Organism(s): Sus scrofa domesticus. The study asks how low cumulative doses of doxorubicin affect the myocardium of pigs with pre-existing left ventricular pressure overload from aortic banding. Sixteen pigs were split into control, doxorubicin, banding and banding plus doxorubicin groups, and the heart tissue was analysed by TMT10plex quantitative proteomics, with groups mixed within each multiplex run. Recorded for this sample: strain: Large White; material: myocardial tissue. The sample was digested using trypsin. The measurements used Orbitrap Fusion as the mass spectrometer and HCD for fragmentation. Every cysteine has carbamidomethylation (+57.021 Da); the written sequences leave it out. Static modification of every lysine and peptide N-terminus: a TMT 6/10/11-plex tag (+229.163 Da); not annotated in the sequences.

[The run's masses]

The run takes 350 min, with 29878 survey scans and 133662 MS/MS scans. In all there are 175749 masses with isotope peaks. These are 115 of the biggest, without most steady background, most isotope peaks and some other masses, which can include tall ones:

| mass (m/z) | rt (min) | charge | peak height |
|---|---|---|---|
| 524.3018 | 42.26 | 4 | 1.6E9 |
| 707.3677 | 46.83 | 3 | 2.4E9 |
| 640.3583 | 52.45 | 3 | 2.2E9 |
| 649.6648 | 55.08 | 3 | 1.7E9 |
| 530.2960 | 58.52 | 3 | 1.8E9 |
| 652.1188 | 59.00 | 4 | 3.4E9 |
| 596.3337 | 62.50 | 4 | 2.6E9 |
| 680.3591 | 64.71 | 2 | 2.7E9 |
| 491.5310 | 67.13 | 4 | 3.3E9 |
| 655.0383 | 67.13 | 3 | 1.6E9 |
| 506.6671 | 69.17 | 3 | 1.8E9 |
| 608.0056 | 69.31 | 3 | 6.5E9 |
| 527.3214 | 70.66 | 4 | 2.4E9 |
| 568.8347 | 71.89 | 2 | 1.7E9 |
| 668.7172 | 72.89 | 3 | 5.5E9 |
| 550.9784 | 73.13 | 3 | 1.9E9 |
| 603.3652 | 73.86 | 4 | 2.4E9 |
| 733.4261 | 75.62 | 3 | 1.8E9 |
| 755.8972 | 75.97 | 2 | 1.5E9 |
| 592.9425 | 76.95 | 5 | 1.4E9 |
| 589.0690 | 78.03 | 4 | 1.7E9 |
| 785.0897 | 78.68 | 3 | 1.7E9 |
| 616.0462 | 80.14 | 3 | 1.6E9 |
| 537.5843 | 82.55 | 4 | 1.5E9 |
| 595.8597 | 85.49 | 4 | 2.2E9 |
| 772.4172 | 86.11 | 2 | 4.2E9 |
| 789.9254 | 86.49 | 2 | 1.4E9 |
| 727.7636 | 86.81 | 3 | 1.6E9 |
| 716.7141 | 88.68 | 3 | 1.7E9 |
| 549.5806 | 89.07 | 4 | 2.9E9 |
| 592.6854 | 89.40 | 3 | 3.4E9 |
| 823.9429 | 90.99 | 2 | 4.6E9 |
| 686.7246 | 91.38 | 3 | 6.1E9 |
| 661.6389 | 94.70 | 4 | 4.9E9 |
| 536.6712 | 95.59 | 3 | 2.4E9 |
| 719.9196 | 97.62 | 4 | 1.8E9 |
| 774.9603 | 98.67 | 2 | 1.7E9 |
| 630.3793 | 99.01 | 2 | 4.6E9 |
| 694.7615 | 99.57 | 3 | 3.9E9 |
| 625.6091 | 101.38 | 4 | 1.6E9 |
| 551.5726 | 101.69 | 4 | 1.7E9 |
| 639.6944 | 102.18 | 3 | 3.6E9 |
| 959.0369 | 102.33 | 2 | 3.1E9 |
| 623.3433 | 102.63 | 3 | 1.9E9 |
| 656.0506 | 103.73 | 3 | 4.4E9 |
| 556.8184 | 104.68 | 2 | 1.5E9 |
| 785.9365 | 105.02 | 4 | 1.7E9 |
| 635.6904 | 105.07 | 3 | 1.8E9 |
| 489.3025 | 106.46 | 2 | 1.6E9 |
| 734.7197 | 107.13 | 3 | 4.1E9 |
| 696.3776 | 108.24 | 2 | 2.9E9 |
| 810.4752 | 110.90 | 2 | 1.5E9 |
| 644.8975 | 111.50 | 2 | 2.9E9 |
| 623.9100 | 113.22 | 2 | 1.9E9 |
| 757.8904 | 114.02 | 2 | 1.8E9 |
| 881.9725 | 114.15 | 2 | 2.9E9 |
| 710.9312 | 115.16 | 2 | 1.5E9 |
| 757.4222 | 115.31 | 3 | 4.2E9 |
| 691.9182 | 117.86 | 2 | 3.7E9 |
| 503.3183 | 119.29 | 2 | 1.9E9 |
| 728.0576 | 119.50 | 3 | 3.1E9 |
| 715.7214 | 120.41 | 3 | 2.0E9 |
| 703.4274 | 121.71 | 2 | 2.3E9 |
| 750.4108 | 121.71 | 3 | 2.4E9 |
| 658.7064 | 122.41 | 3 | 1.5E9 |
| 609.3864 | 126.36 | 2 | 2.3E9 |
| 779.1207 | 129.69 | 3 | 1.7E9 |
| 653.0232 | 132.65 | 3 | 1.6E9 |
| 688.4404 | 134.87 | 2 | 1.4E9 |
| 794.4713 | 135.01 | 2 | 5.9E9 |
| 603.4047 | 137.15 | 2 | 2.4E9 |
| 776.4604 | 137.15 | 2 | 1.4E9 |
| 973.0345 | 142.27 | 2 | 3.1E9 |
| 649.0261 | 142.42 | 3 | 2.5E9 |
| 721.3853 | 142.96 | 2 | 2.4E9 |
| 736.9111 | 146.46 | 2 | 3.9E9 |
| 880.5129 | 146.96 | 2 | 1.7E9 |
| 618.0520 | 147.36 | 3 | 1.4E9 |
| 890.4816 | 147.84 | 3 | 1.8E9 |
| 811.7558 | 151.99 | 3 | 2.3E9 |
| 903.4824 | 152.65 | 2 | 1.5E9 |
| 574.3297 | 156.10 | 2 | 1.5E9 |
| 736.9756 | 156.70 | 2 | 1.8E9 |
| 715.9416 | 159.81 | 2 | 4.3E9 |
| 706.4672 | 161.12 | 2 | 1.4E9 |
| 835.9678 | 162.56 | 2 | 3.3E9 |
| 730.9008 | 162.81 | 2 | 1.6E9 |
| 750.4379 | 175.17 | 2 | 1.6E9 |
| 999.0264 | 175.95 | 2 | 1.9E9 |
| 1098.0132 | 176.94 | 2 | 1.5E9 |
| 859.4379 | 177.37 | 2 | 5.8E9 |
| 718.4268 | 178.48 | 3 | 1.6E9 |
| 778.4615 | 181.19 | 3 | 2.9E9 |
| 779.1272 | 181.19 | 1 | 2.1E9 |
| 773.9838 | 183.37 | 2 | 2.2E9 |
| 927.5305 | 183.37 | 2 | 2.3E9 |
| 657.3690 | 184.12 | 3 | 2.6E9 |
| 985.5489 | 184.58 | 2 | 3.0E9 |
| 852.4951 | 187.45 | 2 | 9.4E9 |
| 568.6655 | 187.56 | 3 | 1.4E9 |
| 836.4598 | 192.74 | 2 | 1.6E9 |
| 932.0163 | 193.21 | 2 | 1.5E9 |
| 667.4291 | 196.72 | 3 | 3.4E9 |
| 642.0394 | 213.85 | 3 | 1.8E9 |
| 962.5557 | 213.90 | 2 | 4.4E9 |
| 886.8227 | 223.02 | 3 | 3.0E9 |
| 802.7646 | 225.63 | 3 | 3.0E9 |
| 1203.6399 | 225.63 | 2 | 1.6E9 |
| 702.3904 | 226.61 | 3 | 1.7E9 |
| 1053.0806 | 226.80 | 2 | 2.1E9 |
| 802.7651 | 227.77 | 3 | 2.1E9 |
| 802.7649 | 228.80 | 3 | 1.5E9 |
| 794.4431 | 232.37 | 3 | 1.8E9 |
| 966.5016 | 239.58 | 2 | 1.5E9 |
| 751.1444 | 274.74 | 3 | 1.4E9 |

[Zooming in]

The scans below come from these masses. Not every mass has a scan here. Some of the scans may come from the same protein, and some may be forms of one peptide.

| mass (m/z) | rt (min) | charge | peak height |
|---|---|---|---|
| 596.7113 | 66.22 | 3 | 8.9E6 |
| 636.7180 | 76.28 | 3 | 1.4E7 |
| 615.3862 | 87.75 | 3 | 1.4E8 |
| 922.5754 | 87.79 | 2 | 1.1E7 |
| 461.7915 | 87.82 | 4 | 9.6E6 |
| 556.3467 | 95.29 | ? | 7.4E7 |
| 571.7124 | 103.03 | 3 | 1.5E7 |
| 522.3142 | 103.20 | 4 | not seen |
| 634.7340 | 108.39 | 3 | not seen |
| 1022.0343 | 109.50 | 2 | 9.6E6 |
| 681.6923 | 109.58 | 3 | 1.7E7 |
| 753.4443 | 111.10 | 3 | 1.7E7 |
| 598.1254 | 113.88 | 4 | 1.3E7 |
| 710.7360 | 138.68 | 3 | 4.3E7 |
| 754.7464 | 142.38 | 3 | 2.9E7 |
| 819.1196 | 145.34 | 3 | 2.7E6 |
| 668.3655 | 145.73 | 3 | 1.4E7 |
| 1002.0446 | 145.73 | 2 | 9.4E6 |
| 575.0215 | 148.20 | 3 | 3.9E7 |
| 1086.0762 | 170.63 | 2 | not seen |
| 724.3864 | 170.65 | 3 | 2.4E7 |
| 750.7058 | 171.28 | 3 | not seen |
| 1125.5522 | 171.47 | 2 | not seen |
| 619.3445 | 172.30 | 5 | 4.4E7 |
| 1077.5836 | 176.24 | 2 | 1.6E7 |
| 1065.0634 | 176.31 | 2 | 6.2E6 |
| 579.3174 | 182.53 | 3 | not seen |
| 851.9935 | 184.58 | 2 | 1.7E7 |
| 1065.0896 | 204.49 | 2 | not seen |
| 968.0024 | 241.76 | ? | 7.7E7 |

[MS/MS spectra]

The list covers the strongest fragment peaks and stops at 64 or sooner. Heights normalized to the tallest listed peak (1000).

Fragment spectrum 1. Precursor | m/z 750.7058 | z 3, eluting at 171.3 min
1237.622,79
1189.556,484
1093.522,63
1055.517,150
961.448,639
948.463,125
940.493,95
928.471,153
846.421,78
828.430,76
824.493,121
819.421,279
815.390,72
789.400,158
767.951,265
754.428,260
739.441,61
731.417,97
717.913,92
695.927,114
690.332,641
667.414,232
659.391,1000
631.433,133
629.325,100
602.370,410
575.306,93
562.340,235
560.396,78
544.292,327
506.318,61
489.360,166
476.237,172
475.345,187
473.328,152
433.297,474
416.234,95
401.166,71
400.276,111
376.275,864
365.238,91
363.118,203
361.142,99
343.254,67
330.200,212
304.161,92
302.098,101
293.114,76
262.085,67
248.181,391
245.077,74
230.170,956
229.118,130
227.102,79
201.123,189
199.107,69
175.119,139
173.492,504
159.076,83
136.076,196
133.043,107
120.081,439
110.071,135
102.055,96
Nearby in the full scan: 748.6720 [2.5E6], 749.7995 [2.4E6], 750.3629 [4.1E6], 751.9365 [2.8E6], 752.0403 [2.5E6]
Top candidate: MDVDVGDIDIECPEGK [99%]
Protein: AHNAK nucleoprotein (AHNAK, A0ABB5UP96)
Explained peaks: 659.391 = y4 | 230.170 = cleaved tag | 376.275 = y1 | 690.332 = b4 | 961.448 = b7 | 1189.556 = b9 | 433.297 = y2 | 819.421 = y5 | 562.340 = y3 | 330.200 = y4++ | 476.237 = b2 | 789.400 = b5 | 948.463 = y6 | 133.043 = imm(C(cam)) | 102.055 = imm(E) | 575.306 = b3 | 846.421 = b6 | 401.166 = internal-GDID

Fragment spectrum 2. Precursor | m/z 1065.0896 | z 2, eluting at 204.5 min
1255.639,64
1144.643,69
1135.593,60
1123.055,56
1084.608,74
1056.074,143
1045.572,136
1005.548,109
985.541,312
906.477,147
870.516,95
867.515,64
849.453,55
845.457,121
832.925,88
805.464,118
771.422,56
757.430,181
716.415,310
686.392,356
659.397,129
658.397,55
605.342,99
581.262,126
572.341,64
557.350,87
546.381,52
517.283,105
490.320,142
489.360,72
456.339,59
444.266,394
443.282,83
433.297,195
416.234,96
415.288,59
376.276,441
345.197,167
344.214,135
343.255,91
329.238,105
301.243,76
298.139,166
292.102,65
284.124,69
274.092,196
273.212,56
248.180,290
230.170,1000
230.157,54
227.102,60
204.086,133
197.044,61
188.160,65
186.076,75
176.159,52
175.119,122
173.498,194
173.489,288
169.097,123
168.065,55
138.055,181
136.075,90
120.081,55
Top candidate: VDIEALDVSLEGPEGK [99%]
Protein: AHNAK nucleoprotein (AHNAK, A0ABB5UP96)
Explained peaks: 230.170 = cleaved tag | 376.276 = y1 | 444.266 = b2 | 686.392 = b4 | 985.541 = b7 | 716.415 = y5 | 433.297 = y2 | 757.430 = b5 | 1045.572 = y8 | 659.397 = y4 | 845.457 = y6 | 329.238 = b1 | 870.516 = b6 | 557.350 = b3 | 301.243 = a1 | 1084.608 = b8 | 1144.643 = y9 | 284.124 = internal-EGP | 415.288 = y2-H2O | 658.397 = a4

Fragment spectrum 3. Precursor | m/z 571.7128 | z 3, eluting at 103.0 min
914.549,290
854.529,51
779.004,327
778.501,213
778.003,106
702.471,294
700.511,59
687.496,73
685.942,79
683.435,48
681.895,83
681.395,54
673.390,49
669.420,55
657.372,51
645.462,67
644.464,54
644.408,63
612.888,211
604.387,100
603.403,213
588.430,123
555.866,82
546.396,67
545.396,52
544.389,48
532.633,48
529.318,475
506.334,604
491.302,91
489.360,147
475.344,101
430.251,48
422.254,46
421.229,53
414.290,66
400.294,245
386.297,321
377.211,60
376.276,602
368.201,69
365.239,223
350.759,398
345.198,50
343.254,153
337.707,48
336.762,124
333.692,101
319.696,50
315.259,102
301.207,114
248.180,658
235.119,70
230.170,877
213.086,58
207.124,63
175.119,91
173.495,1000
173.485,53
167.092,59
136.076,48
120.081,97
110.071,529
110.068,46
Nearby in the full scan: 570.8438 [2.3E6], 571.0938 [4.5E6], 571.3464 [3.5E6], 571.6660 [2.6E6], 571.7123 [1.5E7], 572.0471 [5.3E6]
Top candidate: IKVPDVNIK [99%]
Protein: AHNAK nucleoprotein (AHNAK, A0ABB5UP96)
Explained peaks: 230.170 = cleaved tag | 506.334 = b5++ | 376.276 = y1 | 350.759 = b2++ | 702.471 = y4 | 914.549 = y6 | 400.294 = b3++ | 603.403 = y3 | 612.888 = b7++ | 343.254 = b1 | 489.360 = y2 | 315.259 = a1 | 555.866 = b6++ | 685.942 = y8++ | 700.511 = b2

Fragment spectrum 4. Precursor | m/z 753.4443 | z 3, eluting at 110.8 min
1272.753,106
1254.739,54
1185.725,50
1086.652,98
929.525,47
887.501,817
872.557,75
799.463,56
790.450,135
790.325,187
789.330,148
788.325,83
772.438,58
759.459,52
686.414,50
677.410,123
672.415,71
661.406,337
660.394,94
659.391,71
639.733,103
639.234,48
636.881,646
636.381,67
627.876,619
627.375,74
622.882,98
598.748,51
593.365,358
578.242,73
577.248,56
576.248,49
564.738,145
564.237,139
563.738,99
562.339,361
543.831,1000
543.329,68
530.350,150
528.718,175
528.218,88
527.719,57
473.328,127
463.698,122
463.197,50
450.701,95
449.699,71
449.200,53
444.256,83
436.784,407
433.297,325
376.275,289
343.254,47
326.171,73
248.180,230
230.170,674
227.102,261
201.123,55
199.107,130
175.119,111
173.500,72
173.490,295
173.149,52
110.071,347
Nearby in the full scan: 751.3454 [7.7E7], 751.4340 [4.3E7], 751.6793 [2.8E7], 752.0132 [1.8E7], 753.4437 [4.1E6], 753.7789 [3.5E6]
Top candidate: IKGDVDVSVPEVEGK [99%]
Protein: AHNAK nucleoprotein (AHNAK, A0ABB5UP96)
Explained peaks: 543.831 = b6++ | 887.501 = y6 | 230.170 = cleaved tag | 636.881 = b8++ | 627.876 = b8-H2O++ | 436.784 = b4++ | 562.339 = y3 | 593.365 = b7++ | 661.406 = y4 | 433.297 = y2 | 376.275 = y1 | 227.102 = internal-PE | 790.450 = y5 | 199.107 = internal-PE-CO | 677.410 = b9-H2O++ | 1272.753 = b8 | 1086.652 = b6 | 444.256 = y6++ | 872.557 = b4 | 326.171 = internal-VPE | 772.438 = y5-H2O | 799.463 = b11++ | 1254.739 = b8-H2O | 686.414 = b9++ | 1185.725 = b7 | 343.254 = b1

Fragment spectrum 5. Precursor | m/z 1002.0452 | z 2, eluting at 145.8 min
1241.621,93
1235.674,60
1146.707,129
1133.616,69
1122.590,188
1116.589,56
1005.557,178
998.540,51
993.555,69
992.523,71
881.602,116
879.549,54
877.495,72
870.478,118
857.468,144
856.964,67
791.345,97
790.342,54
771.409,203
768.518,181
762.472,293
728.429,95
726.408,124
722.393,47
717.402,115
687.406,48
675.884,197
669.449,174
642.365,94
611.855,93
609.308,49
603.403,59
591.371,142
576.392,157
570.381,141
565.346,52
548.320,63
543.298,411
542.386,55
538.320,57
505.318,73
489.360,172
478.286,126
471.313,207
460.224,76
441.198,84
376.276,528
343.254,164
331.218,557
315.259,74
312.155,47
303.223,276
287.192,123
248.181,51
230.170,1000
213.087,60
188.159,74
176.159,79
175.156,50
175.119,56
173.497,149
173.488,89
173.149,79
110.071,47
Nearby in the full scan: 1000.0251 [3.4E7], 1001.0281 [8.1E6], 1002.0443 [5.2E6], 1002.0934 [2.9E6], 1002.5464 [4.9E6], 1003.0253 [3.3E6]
Top candidate: TPDVEVQGADWSLK [99%]
Protein: AHNAK nucleoprotein (AHNAK, A0ABB5UP96)
Explained peaks: 230.170 = cleaved tag | 331.218 = b1 | 376.276 = y1 | 543.298 = b3 | 762.472 = y4 | 303.223 = a1 | 771.409 = b5 | 1005.557 = y7 | 489.360 = y2 | 576.392 = y3 | 870.478 = b6 | 642.365 = b4 | 1241.621 = b10 | 441.198 = internal-PDVE | 877.495 = y5 | 1133.616 = y8 | 1116.589 = y8-NH3 | 998.540 = b7 | 312.155 = internal-PDV | 722.393 = y11-NH3++
Probable second peptide in the scan: IQVVVLPASGASSPPPVR/2 at m/z 1002.09, with 175.119 = y1 | 471.313 = b2 | 565.346 = y5 | 570.381 = b3 | 669.449 = b4 | 768.518 = b5 | 881.602 = b6 | 1122.590 = y12 | 1235.674 = y13

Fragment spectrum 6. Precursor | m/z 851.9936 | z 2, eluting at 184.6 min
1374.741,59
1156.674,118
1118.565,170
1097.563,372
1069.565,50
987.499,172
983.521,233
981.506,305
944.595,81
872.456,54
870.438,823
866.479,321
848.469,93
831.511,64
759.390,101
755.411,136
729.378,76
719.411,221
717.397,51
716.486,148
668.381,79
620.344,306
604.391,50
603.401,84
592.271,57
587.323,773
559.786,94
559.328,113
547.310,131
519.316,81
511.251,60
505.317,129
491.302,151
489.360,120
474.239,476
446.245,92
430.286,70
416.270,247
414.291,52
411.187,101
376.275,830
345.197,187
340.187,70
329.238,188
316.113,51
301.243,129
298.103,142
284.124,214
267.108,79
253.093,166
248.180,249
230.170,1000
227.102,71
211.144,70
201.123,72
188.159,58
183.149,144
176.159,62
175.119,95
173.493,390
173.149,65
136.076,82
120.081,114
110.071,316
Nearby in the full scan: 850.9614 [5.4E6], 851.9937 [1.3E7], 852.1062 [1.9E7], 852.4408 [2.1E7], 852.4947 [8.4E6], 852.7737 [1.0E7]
Top candidate: VSMPDIDLNLK [95%]
Protein: AHNAK nucleoprotein (AHNAK, A0ABB5UP96)
Explained peaks: 230.170 = cleaved tag | 376.275 = y1 | 416.270 = b2 | 329.238 = b1 | 987.499 = b7 | 716.486 = y4 | 547.310 = b3 | 301.243 = a1 | 489.360 = y2 | 1156.674 = y8 | 759.390 = b5 | 603.401 = y3 | 944.595 = y6 | 519.316 = a3 | 831.511 = y5 | 1374.741 = y10
Probable second peptide in the scan: DELPADLNPLEHDFVEDK/3 at m/z 852.11, with 474.239 = b2 | 491.302 = y2 | 587.323 = b3 | 620.344 = y3 | 719.411 = y4 | 755.411 = b5 | 866.479 = y5 | 870.438 = b6 | 981.506 = y6 | 983.521 = b7 | 1097.563 = b8 | 1118.565 = y7

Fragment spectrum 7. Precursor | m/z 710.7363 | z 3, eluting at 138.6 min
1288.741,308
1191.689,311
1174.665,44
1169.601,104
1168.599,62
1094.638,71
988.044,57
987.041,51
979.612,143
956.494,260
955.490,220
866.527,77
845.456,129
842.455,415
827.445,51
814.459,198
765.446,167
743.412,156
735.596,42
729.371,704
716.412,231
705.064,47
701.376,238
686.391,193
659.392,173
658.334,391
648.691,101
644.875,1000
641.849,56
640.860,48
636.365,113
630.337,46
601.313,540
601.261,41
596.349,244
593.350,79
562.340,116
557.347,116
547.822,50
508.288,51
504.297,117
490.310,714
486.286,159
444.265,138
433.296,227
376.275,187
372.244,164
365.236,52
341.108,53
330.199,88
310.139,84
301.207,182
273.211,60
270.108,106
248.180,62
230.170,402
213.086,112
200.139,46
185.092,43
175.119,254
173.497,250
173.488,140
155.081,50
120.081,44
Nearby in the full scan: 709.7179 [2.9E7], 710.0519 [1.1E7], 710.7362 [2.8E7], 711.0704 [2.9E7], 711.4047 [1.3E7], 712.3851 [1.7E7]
Top candidate: VDIEALDVSLEGPEGK with an M+1 precursor [90%]
Protein: AHNAK nucleoprotein (AHNAK, A0ABB5UP96)
Explained peaks: 230.170 = cleaved tag | 716.412 = y5 | 433.296 = y2 | 686.391 = b4 | 376.275 = y1 | 659.392 = y4 | 444.265 = b2 | 845.456 = y6 | 562.340 = y3 | 557.347 = b3 | 330.199 = y4++ | 827.445 = y6-H2O | 630.337 = y10++

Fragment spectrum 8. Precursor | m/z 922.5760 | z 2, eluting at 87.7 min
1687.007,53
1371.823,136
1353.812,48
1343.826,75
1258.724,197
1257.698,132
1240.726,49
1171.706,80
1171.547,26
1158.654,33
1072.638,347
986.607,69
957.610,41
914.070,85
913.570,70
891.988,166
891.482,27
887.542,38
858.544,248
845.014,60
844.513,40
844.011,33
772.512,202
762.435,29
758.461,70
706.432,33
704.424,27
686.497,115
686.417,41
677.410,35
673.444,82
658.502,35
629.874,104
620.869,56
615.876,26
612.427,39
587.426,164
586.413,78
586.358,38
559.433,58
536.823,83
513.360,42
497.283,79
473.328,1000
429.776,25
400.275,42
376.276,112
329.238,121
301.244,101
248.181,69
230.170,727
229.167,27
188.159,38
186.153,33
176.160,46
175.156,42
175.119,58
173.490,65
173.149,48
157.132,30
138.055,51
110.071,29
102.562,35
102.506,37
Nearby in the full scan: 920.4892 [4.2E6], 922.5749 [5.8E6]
Top candidate: VKGDVDVSLPK [99%]
Protein: AHNAK nucleoprotein (AHNAK, A0ABB5UP96)
Explained peaks: 473.328 = y2 | 230.170 = cleaved tag | 1072.638 = b6 | 858.544 = b4 | 772.512 = y5 | 1371.823 = b9 | 329.238 = b1 | 686.497 = b2 | 376.276 = y1 | 629.874 = b8++ | 301.244 = a1 | 914.070 = precursor-NH3++ | 536.823 = b6++ | 673.444 = y4 | 1171.706 = b7 | 586.413 = y3 | 1343.826 = a9 | 758.461 = y10++ | 913.570 = precursor-H2O++ | 986.607 = y7 | 620.869 = b8-H2O++ | 1240.726 = b8-H2O | 1353.812 = b9-H2O | 957.610 = b5 | 686.417 = b9++ | 586.358 = b7++ | 887.542 = y6 | 677.410 = b9-H2O++ | 658.502 = a2 | 1158.654 = y9

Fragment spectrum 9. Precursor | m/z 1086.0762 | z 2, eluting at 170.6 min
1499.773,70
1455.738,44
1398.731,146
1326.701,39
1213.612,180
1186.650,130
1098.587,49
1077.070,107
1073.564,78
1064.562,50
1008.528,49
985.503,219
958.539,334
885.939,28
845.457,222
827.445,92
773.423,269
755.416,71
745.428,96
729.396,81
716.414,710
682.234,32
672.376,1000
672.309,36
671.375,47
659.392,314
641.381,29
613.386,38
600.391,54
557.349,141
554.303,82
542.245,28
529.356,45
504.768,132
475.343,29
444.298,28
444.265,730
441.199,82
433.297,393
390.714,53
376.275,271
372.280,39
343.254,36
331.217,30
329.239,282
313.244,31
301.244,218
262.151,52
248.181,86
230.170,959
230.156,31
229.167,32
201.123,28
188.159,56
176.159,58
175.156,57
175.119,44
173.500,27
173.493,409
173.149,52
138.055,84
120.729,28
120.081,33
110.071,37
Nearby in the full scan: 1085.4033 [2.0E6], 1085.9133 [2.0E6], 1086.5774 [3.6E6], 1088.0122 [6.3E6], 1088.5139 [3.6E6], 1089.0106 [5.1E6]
Top candidate: VDIDTPDLDIEGPEGK [99%]
Protein: AHNAK nucleoprotein (AHNAK, A0ABB5UP96)
Explained peaks: 672.376 = b4 | 230.170 = cleaved tag | 444.265 = b2 | 716.414 = y5 | 433.297 = y2 | 958.539 = y7 | 659.392 = y4 | 329.239 = b1 | 376.275 = y1 | 773.423 = b5 | 845.457 = y6 | 985.503 = b7 | 301.244 = a1 | 1213.612 = b9 | 1398.731 = y11 | 557.349 = b3 | 1186.650 = y9 | 1077.070 = precursor-H2O++ | 745.428 = a5 | 827.445 = y6-H2O | 441.199 = internal-PDLD | 1073.564 = y8 | 755.416 = b5-H2O | 1499.773 = y12 | 1098.587 = b8 | 529.356 = a3 | 1455.738 = b11 | 1326.701 = b10 | 641.381 = y4-H2O

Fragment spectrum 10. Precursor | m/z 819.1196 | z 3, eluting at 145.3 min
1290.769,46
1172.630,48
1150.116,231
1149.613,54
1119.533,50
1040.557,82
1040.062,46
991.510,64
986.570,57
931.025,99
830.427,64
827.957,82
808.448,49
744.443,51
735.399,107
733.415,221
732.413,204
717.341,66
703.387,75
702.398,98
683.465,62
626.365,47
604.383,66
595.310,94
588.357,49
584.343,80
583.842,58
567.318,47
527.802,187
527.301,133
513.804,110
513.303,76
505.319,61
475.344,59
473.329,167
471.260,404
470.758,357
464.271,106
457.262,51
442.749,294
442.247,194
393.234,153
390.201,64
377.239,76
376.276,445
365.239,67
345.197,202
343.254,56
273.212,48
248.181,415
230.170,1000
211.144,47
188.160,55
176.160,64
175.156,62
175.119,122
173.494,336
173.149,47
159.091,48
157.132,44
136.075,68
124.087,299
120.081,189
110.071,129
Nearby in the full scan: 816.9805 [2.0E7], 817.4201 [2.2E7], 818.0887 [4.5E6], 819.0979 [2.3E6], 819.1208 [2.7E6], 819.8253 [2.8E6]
Top candidate: FSMPSFKGEGPEVEVK [99%]
Protein: AHNAK nucleoprotein (AHNAK, A0ABB5UP96)
Explained peaks: 230.170 = cleaved tag | 376.276 = y1 | 120.081 = imm(F) | 735.399 = b9++ | 464.271 = b2 | 931.025 = y13++ | 595.310 = b3 | 1040.557 = y15++ 13C | 377.239 = b1 | 604.383 = y3 | 475.344 = y2 | 986.570 = y7 | 1172.630 = y9 | 567.318 = a3 | 1040.062 = y15++

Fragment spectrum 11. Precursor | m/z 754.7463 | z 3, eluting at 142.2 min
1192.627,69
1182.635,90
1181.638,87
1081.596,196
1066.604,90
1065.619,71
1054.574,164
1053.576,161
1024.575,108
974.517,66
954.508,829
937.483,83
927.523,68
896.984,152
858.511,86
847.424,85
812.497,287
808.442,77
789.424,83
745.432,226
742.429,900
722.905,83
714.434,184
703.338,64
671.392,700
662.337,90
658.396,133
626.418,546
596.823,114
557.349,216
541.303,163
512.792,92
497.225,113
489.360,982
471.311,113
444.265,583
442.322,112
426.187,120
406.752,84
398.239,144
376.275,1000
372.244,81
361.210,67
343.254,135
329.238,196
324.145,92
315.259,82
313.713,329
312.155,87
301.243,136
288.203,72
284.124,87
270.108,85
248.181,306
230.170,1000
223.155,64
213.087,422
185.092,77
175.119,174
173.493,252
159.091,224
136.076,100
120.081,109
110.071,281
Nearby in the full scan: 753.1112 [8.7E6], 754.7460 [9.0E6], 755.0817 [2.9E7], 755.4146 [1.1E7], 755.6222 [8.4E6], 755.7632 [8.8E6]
Top candidate: VDINAPDVQGPDWHLK [99%]
Protein: AHNAK nucleoprotein (AHNAK, A0ABB5UP96)
Explained peaks: 376.275 = y1 | 230.170 = cleaved tag | 489.360 = y2 | 742.429 = b5 | 954.508 = b7 | 671.392 = b4 | 444.265 = b2 | 626.418 = y3 | 213.087 = internal-PD | 313.713 = y3++ | 812.497 = y4 | 110.071 = imm(H) | 159.091 = imm(W) | 557.349 = b3 | 329.238 = b1 | 1081.596 = y7 | 714.434 = a5 | 1054.574 = b8 13C | 541.303 = y7++ | 1053.576 = b8 | 398.239 = y4-NH3++ | 301.243 = a1 | 596.823 = y8-NH3++ | 1024.575 = y6 | 512.792 = y6++ | 324.145 = internal-WH | 1182.635 = b9 13C | 312.155 = internal-PDV | 284.124 = internal-APD | 1181.638 = b9 | 270.108 = internal-GPD | 406.752 = y4++ | 937.483 = b7-NH3 | 185.092 = internal-PD-CO | 1192.627 = y8-NH3 | 927.523 = y5

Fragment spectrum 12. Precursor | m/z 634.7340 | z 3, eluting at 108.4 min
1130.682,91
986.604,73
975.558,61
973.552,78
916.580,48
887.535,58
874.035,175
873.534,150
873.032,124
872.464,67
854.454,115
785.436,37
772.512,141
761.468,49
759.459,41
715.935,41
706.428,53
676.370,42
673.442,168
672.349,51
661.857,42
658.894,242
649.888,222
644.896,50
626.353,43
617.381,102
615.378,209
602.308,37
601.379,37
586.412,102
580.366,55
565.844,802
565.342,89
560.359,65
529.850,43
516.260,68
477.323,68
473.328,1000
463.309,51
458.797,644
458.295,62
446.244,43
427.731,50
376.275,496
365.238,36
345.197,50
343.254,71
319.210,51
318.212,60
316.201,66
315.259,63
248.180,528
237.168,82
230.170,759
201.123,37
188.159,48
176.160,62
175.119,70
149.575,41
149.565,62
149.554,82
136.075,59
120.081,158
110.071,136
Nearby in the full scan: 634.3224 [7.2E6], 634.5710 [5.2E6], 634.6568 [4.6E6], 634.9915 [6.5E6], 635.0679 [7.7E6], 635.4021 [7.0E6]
Top candidate: LKTDVDVSLPK [99%]
Protein: AHNAK nucleoprotein (AHNAK, A0ABB5UP96)
Explained peaks: 473.328 = y2 | 565.844 = b6++ | 230.170 = cleaved tag | 458.797 = b4++ | 376.275 = y1 | 658.894 = b8++ | 649.888 = b8-H2O++ | 615.378 = b7++ | 673.442 = y4 | 772.512 = y5 | 586.412 = y3 | 1130.682 = b6 | 237.168 = y2++ | 986.604 = y7 | 343.254 = b1 | 315.259 = a1 | 887.535 = y6 | 706.428 = b9-H2O++ | 916.580 = b4 | 201.123 = internal-SL

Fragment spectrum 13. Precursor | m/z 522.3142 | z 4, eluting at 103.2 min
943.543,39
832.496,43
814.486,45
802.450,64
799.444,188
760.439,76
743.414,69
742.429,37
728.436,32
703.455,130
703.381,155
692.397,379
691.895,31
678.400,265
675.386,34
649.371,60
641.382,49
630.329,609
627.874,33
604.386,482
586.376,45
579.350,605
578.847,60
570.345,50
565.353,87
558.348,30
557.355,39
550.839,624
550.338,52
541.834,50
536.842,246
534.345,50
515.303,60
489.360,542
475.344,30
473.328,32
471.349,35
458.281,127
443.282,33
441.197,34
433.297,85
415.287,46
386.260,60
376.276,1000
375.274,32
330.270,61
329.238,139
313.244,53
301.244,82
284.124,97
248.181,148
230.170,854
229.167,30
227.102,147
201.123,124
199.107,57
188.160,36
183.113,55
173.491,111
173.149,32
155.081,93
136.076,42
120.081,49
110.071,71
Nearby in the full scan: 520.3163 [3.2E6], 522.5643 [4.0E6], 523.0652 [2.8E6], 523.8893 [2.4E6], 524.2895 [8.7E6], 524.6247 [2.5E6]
Top candidate: VEGDLKGPEVDIK [50%]; or VEGDLKGPEVDLK [50%]
Protein: AHNAK nucleoprotein (AHNAK, A0ABB5UP96)
Explained peaks, taking the likeliest candidate: 376.276 = y1 | 230.170 = cleaved tag | 550.839 = b6++ | 630.329 = b4 | 579.350 = b7++ | 489.360 = y2 | 604.386 = y3 | 692.397 = b9++ | 799.444 = b11++ | 227.102 = internal-PE | 329.238 = b1 | 703.455 = y4 | 458.281 = b2 | 284.124 = internal-GPE | 155.081 = internal-GP | 301.244 = a1 | 743.414 = b5 | 515.303 = b3 | 199.107 = internal-PE-CO | 541.834 = b6-H2O++ | 570.345 = b7-H2O++ | 641.382 = internal-KGPE | 415.287 = internal-KG | 814.486 = y5-H2O | 586.376 = y3-H2O | 832.496 = y5 | 471.349 = y2-H2O | 441.197 = internal-PEVD | 627.874 = b8++

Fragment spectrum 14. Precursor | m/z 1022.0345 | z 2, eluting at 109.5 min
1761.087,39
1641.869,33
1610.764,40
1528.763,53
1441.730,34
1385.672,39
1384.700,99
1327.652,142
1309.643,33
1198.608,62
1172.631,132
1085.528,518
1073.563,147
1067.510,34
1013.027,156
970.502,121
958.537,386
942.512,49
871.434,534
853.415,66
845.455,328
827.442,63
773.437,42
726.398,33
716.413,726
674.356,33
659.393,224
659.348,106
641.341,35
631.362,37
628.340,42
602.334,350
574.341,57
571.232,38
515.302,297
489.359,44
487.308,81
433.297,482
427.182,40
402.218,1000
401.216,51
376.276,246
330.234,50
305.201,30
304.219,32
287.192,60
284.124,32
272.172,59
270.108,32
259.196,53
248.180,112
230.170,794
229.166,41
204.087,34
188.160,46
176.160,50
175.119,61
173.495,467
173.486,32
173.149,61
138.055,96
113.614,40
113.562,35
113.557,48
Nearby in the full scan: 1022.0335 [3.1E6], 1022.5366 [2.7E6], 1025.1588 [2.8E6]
Top candidate: GDISGPDVDIEGPEGK [99%]
Protein: AHNAK nucleoprotein (AHNAK, A0ABB5UP96)
Explained peaks: 402.218 = b2 | 230.170 = cleaved tag | 716.413 = y5 | 871.434 = b7 | 1085.528 = b9 | 433.297 = y2 | 958.537 = y7 | 602.334 = b4 | 845.455 = y6 | 515.302 = b3 | 376.276 = y1 | 659.393 = y4 | 1013.027 = precursor-H2O++ | 1073.563 = y8 | 1327.652 = b11 | 1172.631 = y9 | 970.502 = b8 | 659.348 = b5 | 487.308 = a3 | 853.415 = b7-H2O | 827.442 = y6-H2O | 1198.608 = b10 | 287.192 = b1 | 574.341 = a4 | 1528.763 = y13 | 259.196 = a1 | 942.512 = a8 | 427.182 = internal-PDVD | 1610.764 = b14 | 631.362 = a5 | 641.341 = b5-H2O | 1441.730 = y12 | 1067.510 = b9-H2O | 1641.869 = y14 | 1309.643 = b11-H2O | 284.124 = internal-EGP | 270.108 = internal-GPD

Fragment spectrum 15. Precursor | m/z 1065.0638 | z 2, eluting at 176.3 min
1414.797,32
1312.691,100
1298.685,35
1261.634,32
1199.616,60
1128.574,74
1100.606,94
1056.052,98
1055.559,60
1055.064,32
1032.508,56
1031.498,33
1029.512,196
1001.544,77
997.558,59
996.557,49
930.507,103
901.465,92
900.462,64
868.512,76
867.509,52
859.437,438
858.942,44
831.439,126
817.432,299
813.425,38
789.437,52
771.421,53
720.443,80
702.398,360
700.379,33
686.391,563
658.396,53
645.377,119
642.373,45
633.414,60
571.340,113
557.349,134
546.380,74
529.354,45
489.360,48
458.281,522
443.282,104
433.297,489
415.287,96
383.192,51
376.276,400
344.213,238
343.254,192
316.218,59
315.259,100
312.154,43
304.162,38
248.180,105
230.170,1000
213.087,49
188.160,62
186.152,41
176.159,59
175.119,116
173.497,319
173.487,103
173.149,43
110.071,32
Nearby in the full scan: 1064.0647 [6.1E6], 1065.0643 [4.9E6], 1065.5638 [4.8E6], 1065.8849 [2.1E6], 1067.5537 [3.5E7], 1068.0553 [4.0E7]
Top candidate: LDVEMPDVAVEGPDGK [99%]
Protein: AHNAK nucleoprotein (AHNAK, A0ABB5UP96)
Explained peaks: 230.170 = cleaved tag | 686.391 = b4 | 458.281 = b2 | 433.297 = y2 | 376.276 = y1 | 702.398 = y5 | 817.432 = b5 | 1029.512 = b7 | 343.254 = b1 | 557.349 = b3 | 831.439 = y6 | 645.377 = y4 | 930.507 = y7 | 315.259 = a1 | 1312.691 = y11 | 1056.052 = precursor-H2O++ | 415.287 = y2-H2O | 1100.606 = y9 | 1001.544 = y8 | 1128.574 = b8 | 1199.616 = b9 | 658.396 = a4 | 789.437 = a5 | 383.192 = internal-PDVA | 213.087 = internal-PD | 529.354 = a3 | 312.154 = internal-PDV | 813.425 = y6-H2O | 1298.685 = b10
Probable second peptide in the scan: NVQAEEMVEFSSGLK/2 at m/z 1063.56, with 443.282 = b2 | 489.360 = y2 | 546.380 = y3 | 571.340 = b3 | 633.414 = y4 | 642.373 = b4 | 720.443 = y5 | 771.421 = b5 | 867.509 = y6 | 900.462 = b6 | 996.557 = y7 | 1031.498 = b7

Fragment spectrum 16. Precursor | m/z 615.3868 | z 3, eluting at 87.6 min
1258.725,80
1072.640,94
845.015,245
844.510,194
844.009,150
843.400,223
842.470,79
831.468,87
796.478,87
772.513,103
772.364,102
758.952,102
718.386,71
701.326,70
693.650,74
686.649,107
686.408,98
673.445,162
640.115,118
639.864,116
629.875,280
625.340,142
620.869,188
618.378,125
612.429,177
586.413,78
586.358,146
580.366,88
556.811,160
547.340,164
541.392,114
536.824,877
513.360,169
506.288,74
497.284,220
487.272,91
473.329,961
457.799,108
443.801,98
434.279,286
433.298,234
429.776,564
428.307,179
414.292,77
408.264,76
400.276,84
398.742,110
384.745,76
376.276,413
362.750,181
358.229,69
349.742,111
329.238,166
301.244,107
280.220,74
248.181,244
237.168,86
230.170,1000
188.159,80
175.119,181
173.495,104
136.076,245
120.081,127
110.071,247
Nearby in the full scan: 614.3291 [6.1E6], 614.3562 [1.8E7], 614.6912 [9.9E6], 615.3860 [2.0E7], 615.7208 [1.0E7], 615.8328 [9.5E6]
The same neutral mass as scan 8, at another charge and at about the same time. The peaks in common include that scan's b6++, b7++, b8++, y1, y2, y3, y4 and y5.
Top candidate: VKGDVDVSLPK [99%]
Protein: AHNAK nucleoprotein (AHNAK, A0ABB5UP96)
Explained peaks: 230.170 = cleaved tag | 473.329 = y2 | 536.824 = b6++ | 429.776 = b4++ | 376.276 = y1 | 629.875 = b8++ | 620.869 = b8-H2O++ | 329.238 = b1 | 673.445 = y4 | 586.358 = b7++ | 301.244 = a1 | 772.513 = y5 | 1072.640 = b6 | 237.168 = y2++ | 586.413 = y3

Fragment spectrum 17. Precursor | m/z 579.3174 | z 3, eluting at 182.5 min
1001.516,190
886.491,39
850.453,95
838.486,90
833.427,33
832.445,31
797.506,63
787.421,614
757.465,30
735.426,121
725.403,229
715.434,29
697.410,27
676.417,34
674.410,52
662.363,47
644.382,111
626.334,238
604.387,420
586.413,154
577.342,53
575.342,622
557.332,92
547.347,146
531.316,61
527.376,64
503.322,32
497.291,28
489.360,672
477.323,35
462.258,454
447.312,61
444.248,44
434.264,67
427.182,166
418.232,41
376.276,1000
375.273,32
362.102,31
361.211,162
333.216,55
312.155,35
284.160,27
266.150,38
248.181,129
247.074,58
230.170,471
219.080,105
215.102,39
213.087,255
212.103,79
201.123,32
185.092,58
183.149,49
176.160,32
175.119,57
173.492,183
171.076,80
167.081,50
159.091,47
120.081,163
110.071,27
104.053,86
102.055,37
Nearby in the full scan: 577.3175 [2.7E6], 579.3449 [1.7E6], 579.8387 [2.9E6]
Top candidate: MTLPDVDMDLK [99%]
Protein: AHNAK nucleoprotein (AHNAK, A0ABB5UP96)
Explained peaks: 376.276 = y1 | 489.360 = y2 | 575.342 = b3 | 787.421 = b5 | 230.170 = cleaved tag | 462.258 = b2 | 604.387 = y3 | 213.087 = internal-PD | 1001.516 = b7 | 427.182 = internal-PDVD | 361.211 = b1 | 547.347 = a3 | 735.426 = y4 | 219.080 = internal-DM-CO | 850.453 = y5 | 557.332 = b3-H2O | 104.053 = imm(M) | 434.264 = a2 | 247.074 = internal-DM | 185.092 = internal-PD-CO | 333.216 = a1 | 444.248 = b2-H2O | 215.102 = internal-DV | 886.491 = b6 | 312.155 = internal-PDV | 833.427 = y5-NH3 | 832.445 = y5-H2O | 362.102 = internal-DMD

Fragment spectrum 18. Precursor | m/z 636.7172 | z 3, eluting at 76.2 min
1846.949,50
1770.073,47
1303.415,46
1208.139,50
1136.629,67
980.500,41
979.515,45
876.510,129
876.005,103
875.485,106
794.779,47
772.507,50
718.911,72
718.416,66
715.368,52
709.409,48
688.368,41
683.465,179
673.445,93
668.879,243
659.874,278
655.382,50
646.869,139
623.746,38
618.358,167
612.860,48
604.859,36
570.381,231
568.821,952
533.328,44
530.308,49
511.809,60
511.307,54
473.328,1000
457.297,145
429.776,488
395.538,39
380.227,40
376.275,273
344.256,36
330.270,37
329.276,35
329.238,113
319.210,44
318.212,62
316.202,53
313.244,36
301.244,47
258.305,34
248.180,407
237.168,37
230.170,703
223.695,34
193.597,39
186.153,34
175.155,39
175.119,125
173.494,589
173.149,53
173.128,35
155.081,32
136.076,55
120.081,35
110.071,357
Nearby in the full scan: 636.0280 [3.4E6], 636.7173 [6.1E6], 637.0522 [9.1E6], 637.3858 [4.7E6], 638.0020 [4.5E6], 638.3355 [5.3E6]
Top candidate: VKGDYDVTVPK [99%]
Protein: AHNAK nucleoprotein (AHNAK, A0ABB5UP96)
Explained peaks: 473.328 = y2 | 568.821 = b6++ | 230.170 = cleaved tag | 429.776 = b4++ | 659.874 = b8-H2O++ | 376.275 = y1 | 668.879 = b8++ | 618.358 = b7++ | 329.238 = b1 | 673.445 = y4 | 718.911 = b9++ 13C | 1136.629 = b6 | 718.416 = b9++ | 511.809 = b5++ 13C | 136.076 = imm(Y) | 511.307 = b5++ | 772.507 = y5 | 709.409 = b9-H2O++ | 301.244 = a1 | 237.168 = y2++

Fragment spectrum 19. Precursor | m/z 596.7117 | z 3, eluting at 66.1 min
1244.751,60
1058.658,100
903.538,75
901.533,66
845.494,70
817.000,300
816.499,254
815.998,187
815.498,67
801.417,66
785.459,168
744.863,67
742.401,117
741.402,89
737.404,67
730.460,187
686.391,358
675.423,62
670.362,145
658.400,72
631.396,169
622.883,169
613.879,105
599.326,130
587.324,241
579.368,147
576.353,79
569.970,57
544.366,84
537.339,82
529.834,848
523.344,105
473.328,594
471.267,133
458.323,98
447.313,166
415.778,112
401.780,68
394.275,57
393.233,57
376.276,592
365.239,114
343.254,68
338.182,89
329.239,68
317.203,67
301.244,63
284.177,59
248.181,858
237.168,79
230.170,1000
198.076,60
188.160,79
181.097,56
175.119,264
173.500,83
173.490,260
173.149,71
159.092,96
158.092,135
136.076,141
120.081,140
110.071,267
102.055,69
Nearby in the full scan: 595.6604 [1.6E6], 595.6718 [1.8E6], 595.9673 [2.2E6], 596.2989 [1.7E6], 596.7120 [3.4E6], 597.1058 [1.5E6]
Top candidate: VKGSLDVSAPK [99%]
Protein: AHNAK nucleoprotein (AHNAK, A0ABB5UP96)
Explained peaks: 230.170 = cleaved tag | 529.834 = b6++ | 473.328 = y2 | 376.276 = y1 | 730.460 = y5 | 622.883 = b8++ | 631.396 = y4 | 579.368 = b7++ | 415.778 = b4++ | 613.879 = b8-H2O++ | 1058.658 = b6 | 544.366 = y3 | 237.168 = y2++ | 658.400 = b9++ | 845.494 = y6 | 329.239 = b1 | 301.244 = a1 | 1244.751 = b8
Probable second peptide in the scan: EVEVVASTAAGAPAQR/3 at m/z 595.66, with 175.119 = y1 | 471.267 = y4 | 587.324 = b3 | 599.326 = y6 | 670.362 = y7 | 686.391 = b4 | 741.402 = y8 | 785.459 = b5

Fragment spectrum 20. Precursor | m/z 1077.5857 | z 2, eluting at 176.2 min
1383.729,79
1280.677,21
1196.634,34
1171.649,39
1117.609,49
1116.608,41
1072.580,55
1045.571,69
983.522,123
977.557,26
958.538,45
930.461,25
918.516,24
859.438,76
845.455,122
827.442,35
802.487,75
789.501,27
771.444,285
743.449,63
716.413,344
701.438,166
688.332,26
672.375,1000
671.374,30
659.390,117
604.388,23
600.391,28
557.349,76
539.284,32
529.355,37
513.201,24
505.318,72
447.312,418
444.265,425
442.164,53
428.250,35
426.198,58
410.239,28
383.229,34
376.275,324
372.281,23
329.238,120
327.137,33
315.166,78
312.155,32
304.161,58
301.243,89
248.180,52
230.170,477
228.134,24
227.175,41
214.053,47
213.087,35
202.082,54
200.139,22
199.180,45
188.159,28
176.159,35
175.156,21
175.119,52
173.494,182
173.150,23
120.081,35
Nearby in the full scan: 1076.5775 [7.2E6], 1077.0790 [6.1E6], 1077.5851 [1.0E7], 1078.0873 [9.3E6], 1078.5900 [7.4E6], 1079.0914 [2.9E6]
Top candidate: VDIDVPDVNIEGPDAK [99%]
Protein: AHNAK nucleoprotein (AHNAK, A0ABB5UP96)
Explained peaks: 672.375 = b4 | 230.170 = cleaved tag | 444.265 = b2 | 447.312 = y2 | 716.413 = y5 | 376.275 = y1 | 771.444 = b5 | 983.522 = b7 | 845.455 = y6 | 329.238 = b1 | 659.390 = y4 | 301.243 = a1 | 1383.729 = y11 | 557.349 = b3 | 743.449 = a5 | 426.198 = internal-PDVN | 1072.580 = y8 | 958.538 = y7 | 1171.649 = y9 | 529.355 = a3 | 827.442 = y6-H2O | 213.087 = internal-PD | 1196.634 = b9 | 539.284 = internal-PDVNI | 312.155 = internal-DVP | 228.134 = internal-NI | 200.139 = internal-NI-CO

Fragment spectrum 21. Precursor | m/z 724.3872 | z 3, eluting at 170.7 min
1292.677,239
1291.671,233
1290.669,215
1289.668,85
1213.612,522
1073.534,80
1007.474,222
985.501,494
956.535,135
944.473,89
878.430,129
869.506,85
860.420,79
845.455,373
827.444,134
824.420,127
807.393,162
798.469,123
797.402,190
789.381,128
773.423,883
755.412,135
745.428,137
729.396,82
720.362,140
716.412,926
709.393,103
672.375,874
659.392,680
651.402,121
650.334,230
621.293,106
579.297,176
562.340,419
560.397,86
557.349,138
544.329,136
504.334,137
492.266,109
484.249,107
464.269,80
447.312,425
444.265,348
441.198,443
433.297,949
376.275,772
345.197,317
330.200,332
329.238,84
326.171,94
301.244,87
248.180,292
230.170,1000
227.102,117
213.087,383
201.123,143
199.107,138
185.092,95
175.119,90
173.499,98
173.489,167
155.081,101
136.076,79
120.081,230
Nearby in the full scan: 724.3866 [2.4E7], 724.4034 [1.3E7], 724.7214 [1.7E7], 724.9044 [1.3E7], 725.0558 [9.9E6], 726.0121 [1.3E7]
Same neutral mass as scan 9, at another charge and at about the same time. Recurring here: that scan's b5, b7, b9, y1, y2, y4, y5 and y6.
Top candidate: VDIDTPDLDIEGPEGK [99%]
Protein: AHNAK nucleoprotein (AHNAK, A0ABB5UP96)
Explained peaks: 230.170 = cleaved tag | 433.297 = y2 | 716.412 = y5 | 773.423 = b5 | 672.375 = b4 | 376.275 = y1 | 659.392 = y4 | 1213.612 = b9 | 985.501 = b7 | 441.198 = internal-PDLD | 562.340 = y3 | 213.087 = internal-PD | 845.455 = y6 | 444.265 = b2 | 330.200 = y4++ | 557.349 = b3 | 199.107 = internal-TP | 745.428 = a5 | 544.329 = y3-H2O | 755.412 = b5-H2O | 827.444 = y6-H2O | 227.102 = internal-PE | 155.081 = internal-GP | 185.092 = internal-PD-CO | 326.171 = internal-PDL | 301.244 = a1 | 329.238 = b1

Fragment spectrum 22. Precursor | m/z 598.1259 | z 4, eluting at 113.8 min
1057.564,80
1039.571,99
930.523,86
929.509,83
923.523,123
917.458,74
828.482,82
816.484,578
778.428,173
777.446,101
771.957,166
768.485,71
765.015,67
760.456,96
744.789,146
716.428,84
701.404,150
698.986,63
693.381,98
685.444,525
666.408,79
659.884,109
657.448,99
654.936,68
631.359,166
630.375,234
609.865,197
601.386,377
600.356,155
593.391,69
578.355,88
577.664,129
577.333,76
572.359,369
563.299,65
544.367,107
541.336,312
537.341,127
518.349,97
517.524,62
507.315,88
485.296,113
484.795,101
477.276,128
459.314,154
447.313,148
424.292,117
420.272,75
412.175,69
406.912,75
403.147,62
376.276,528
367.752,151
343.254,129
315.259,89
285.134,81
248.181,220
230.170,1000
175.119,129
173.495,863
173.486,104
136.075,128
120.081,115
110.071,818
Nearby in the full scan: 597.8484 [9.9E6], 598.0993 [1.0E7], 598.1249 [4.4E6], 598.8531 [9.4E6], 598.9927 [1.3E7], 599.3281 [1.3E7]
Top candidate: FKLPEMNIKPQK [99%]
Protein: AHNAK nucleoprotein (AHNAK, A0ABB5UP96)
Explained peaks: 230.170 = cleaved tag | 376.276 = y1 | 601.386 = y3 | 771.957 = y9++ | 367.752 = b2++ | 537.341 = b5++ | 424.292 = b3++ | 120.081 = imm(F) | 659.884 = b7++ | 716.428 = b8++ | 593.391 = y6++

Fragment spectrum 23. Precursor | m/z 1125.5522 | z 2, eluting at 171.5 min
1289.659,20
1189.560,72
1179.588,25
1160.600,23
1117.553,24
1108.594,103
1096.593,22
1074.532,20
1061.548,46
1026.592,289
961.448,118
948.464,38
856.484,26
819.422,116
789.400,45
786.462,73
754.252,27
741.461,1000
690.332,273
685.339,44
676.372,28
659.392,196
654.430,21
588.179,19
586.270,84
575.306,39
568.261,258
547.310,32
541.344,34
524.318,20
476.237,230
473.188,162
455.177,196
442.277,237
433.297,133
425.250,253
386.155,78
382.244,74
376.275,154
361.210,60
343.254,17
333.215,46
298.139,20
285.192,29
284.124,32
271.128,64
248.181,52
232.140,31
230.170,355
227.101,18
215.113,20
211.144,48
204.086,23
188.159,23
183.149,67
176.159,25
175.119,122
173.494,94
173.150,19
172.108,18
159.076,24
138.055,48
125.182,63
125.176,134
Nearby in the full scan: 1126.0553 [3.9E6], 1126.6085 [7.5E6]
The same neutral mass as scan 1, in a different charge state and at about the same time. Shared peaks include scan 1's b5, b7, b9, y1, y2, y4, y5 and y6.
Top candidate: MDVDVGDIDIECPEGK [99%]
Protein: AHNAK nucleoprotein (AHNAK, A0ABB5UP96)
Explained peaks: 230.170 = cleaved tag | 690.332 = b4 | 476.237 = b2 | 659.392 = y4 | 376.275 = y1 | 433.297 = y2 | 961.448 = b7 | 819.422 = y5 | 1189.560 = b9 | 361.210 = b1 | 333.215 = a1 | 1061.548 = y7 | 789.400 = b5 | 575.306 = b3 | 948.464 = y6 | 284.124 = internal-PEG | 547.310 = a3 | 1289.659 = y9 | 1074.532 = b8

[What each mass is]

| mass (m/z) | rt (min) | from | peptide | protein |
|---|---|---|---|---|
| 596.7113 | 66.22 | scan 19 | VKGSLDVSAPK | AHNAK |
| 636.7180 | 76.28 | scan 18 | VKGDYDVTVPK | AHNAK |
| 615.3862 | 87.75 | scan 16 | VKGDVDVSLPK | AHNAK |
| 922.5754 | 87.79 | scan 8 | VKGDVDVSLPK | AHNAK |
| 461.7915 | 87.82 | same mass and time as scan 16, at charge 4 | VKGDVDVSLPK | AHNAK |
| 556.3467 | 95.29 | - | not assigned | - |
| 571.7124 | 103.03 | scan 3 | IKVPDVNIK | AHNAK |
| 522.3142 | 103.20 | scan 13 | VEGDLKGPEVDIK (I or L uncertain) | AHNAK |
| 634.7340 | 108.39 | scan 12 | LKTDVDVSLPK | AHNAK |
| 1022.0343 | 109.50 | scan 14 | GDISGPDVDIEGPEGK | AHNAK |
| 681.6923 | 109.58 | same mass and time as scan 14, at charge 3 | GDISGPDVDIEGPEGK | AHNAK |
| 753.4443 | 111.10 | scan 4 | IKGDVDVSVPEVEGK | AHNAK |
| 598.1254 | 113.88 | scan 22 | FKLPEMNIKPQK | AHNAK |
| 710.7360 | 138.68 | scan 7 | VDIEALDVSLEGPEGK with an M+1 precursor | AHNAK |
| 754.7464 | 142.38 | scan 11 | VDINAPDVQGPDWHLK | AHNAK |
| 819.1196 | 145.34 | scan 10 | FSMPSFKGEGPEVEVK | AHNAK |
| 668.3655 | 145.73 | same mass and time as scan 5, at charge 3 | TPDVEVQGADWSLK | AHNAK |
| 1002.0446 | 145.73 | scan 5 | TPDVEVQGADWSLK | AHNAK |
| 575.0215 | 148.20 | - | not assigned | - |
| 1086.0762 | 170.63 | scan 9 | VDIDTPDLDIEGPEGK | AHNAK |
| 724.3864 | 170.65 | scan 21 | VDIDTPDLDIEGPEGK | AHNAK |
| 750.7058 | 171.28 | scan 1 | MDVDVGDIDIECPEGK | AHNAK |
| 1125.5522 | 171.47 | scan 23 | MDVDVGDIDIECPEGK | AHNAK |
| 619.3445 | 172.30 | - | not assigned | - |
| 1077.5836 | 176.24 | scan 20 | VDIDVPDVNIEGPDAK | AHNAK |
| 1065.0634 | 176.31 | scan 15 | LDVEMPDVAVEGPDGK | AHNAK |
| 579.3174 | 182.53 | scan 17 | MTLPDVDMDLK | AHNAK |
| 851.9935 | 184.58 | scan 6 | VSMPDIDLNLK | AHNAK |
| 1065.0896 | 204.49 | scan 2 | VDIEALDVSLEGPEGK | AHNAK |
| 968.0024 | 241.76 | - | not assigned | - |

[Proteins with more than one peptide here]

- Scans 1, 2, 3, 4, 5, 6, 7, 8, 9, 10, 11, 12, 13, 14, 15, 16, 17, 18, 19, 20, 21, 22 and 23: 19 peptides of AHNAK nucleoprotein (AHNAK, A0ABB5UP96). These scans cover residues 1066-1076, 1080-1090, 1111-1124, 1133-1148, 1161-1176, 1450-1460, 1464-1487, 1545-1560, 1566-1577, 1592-1602, 1720-1730, 1747-1762, 2131-2146, 2474-2489, 2538-2553, 2585-2608 and 2612-2627 of its 6127 residues.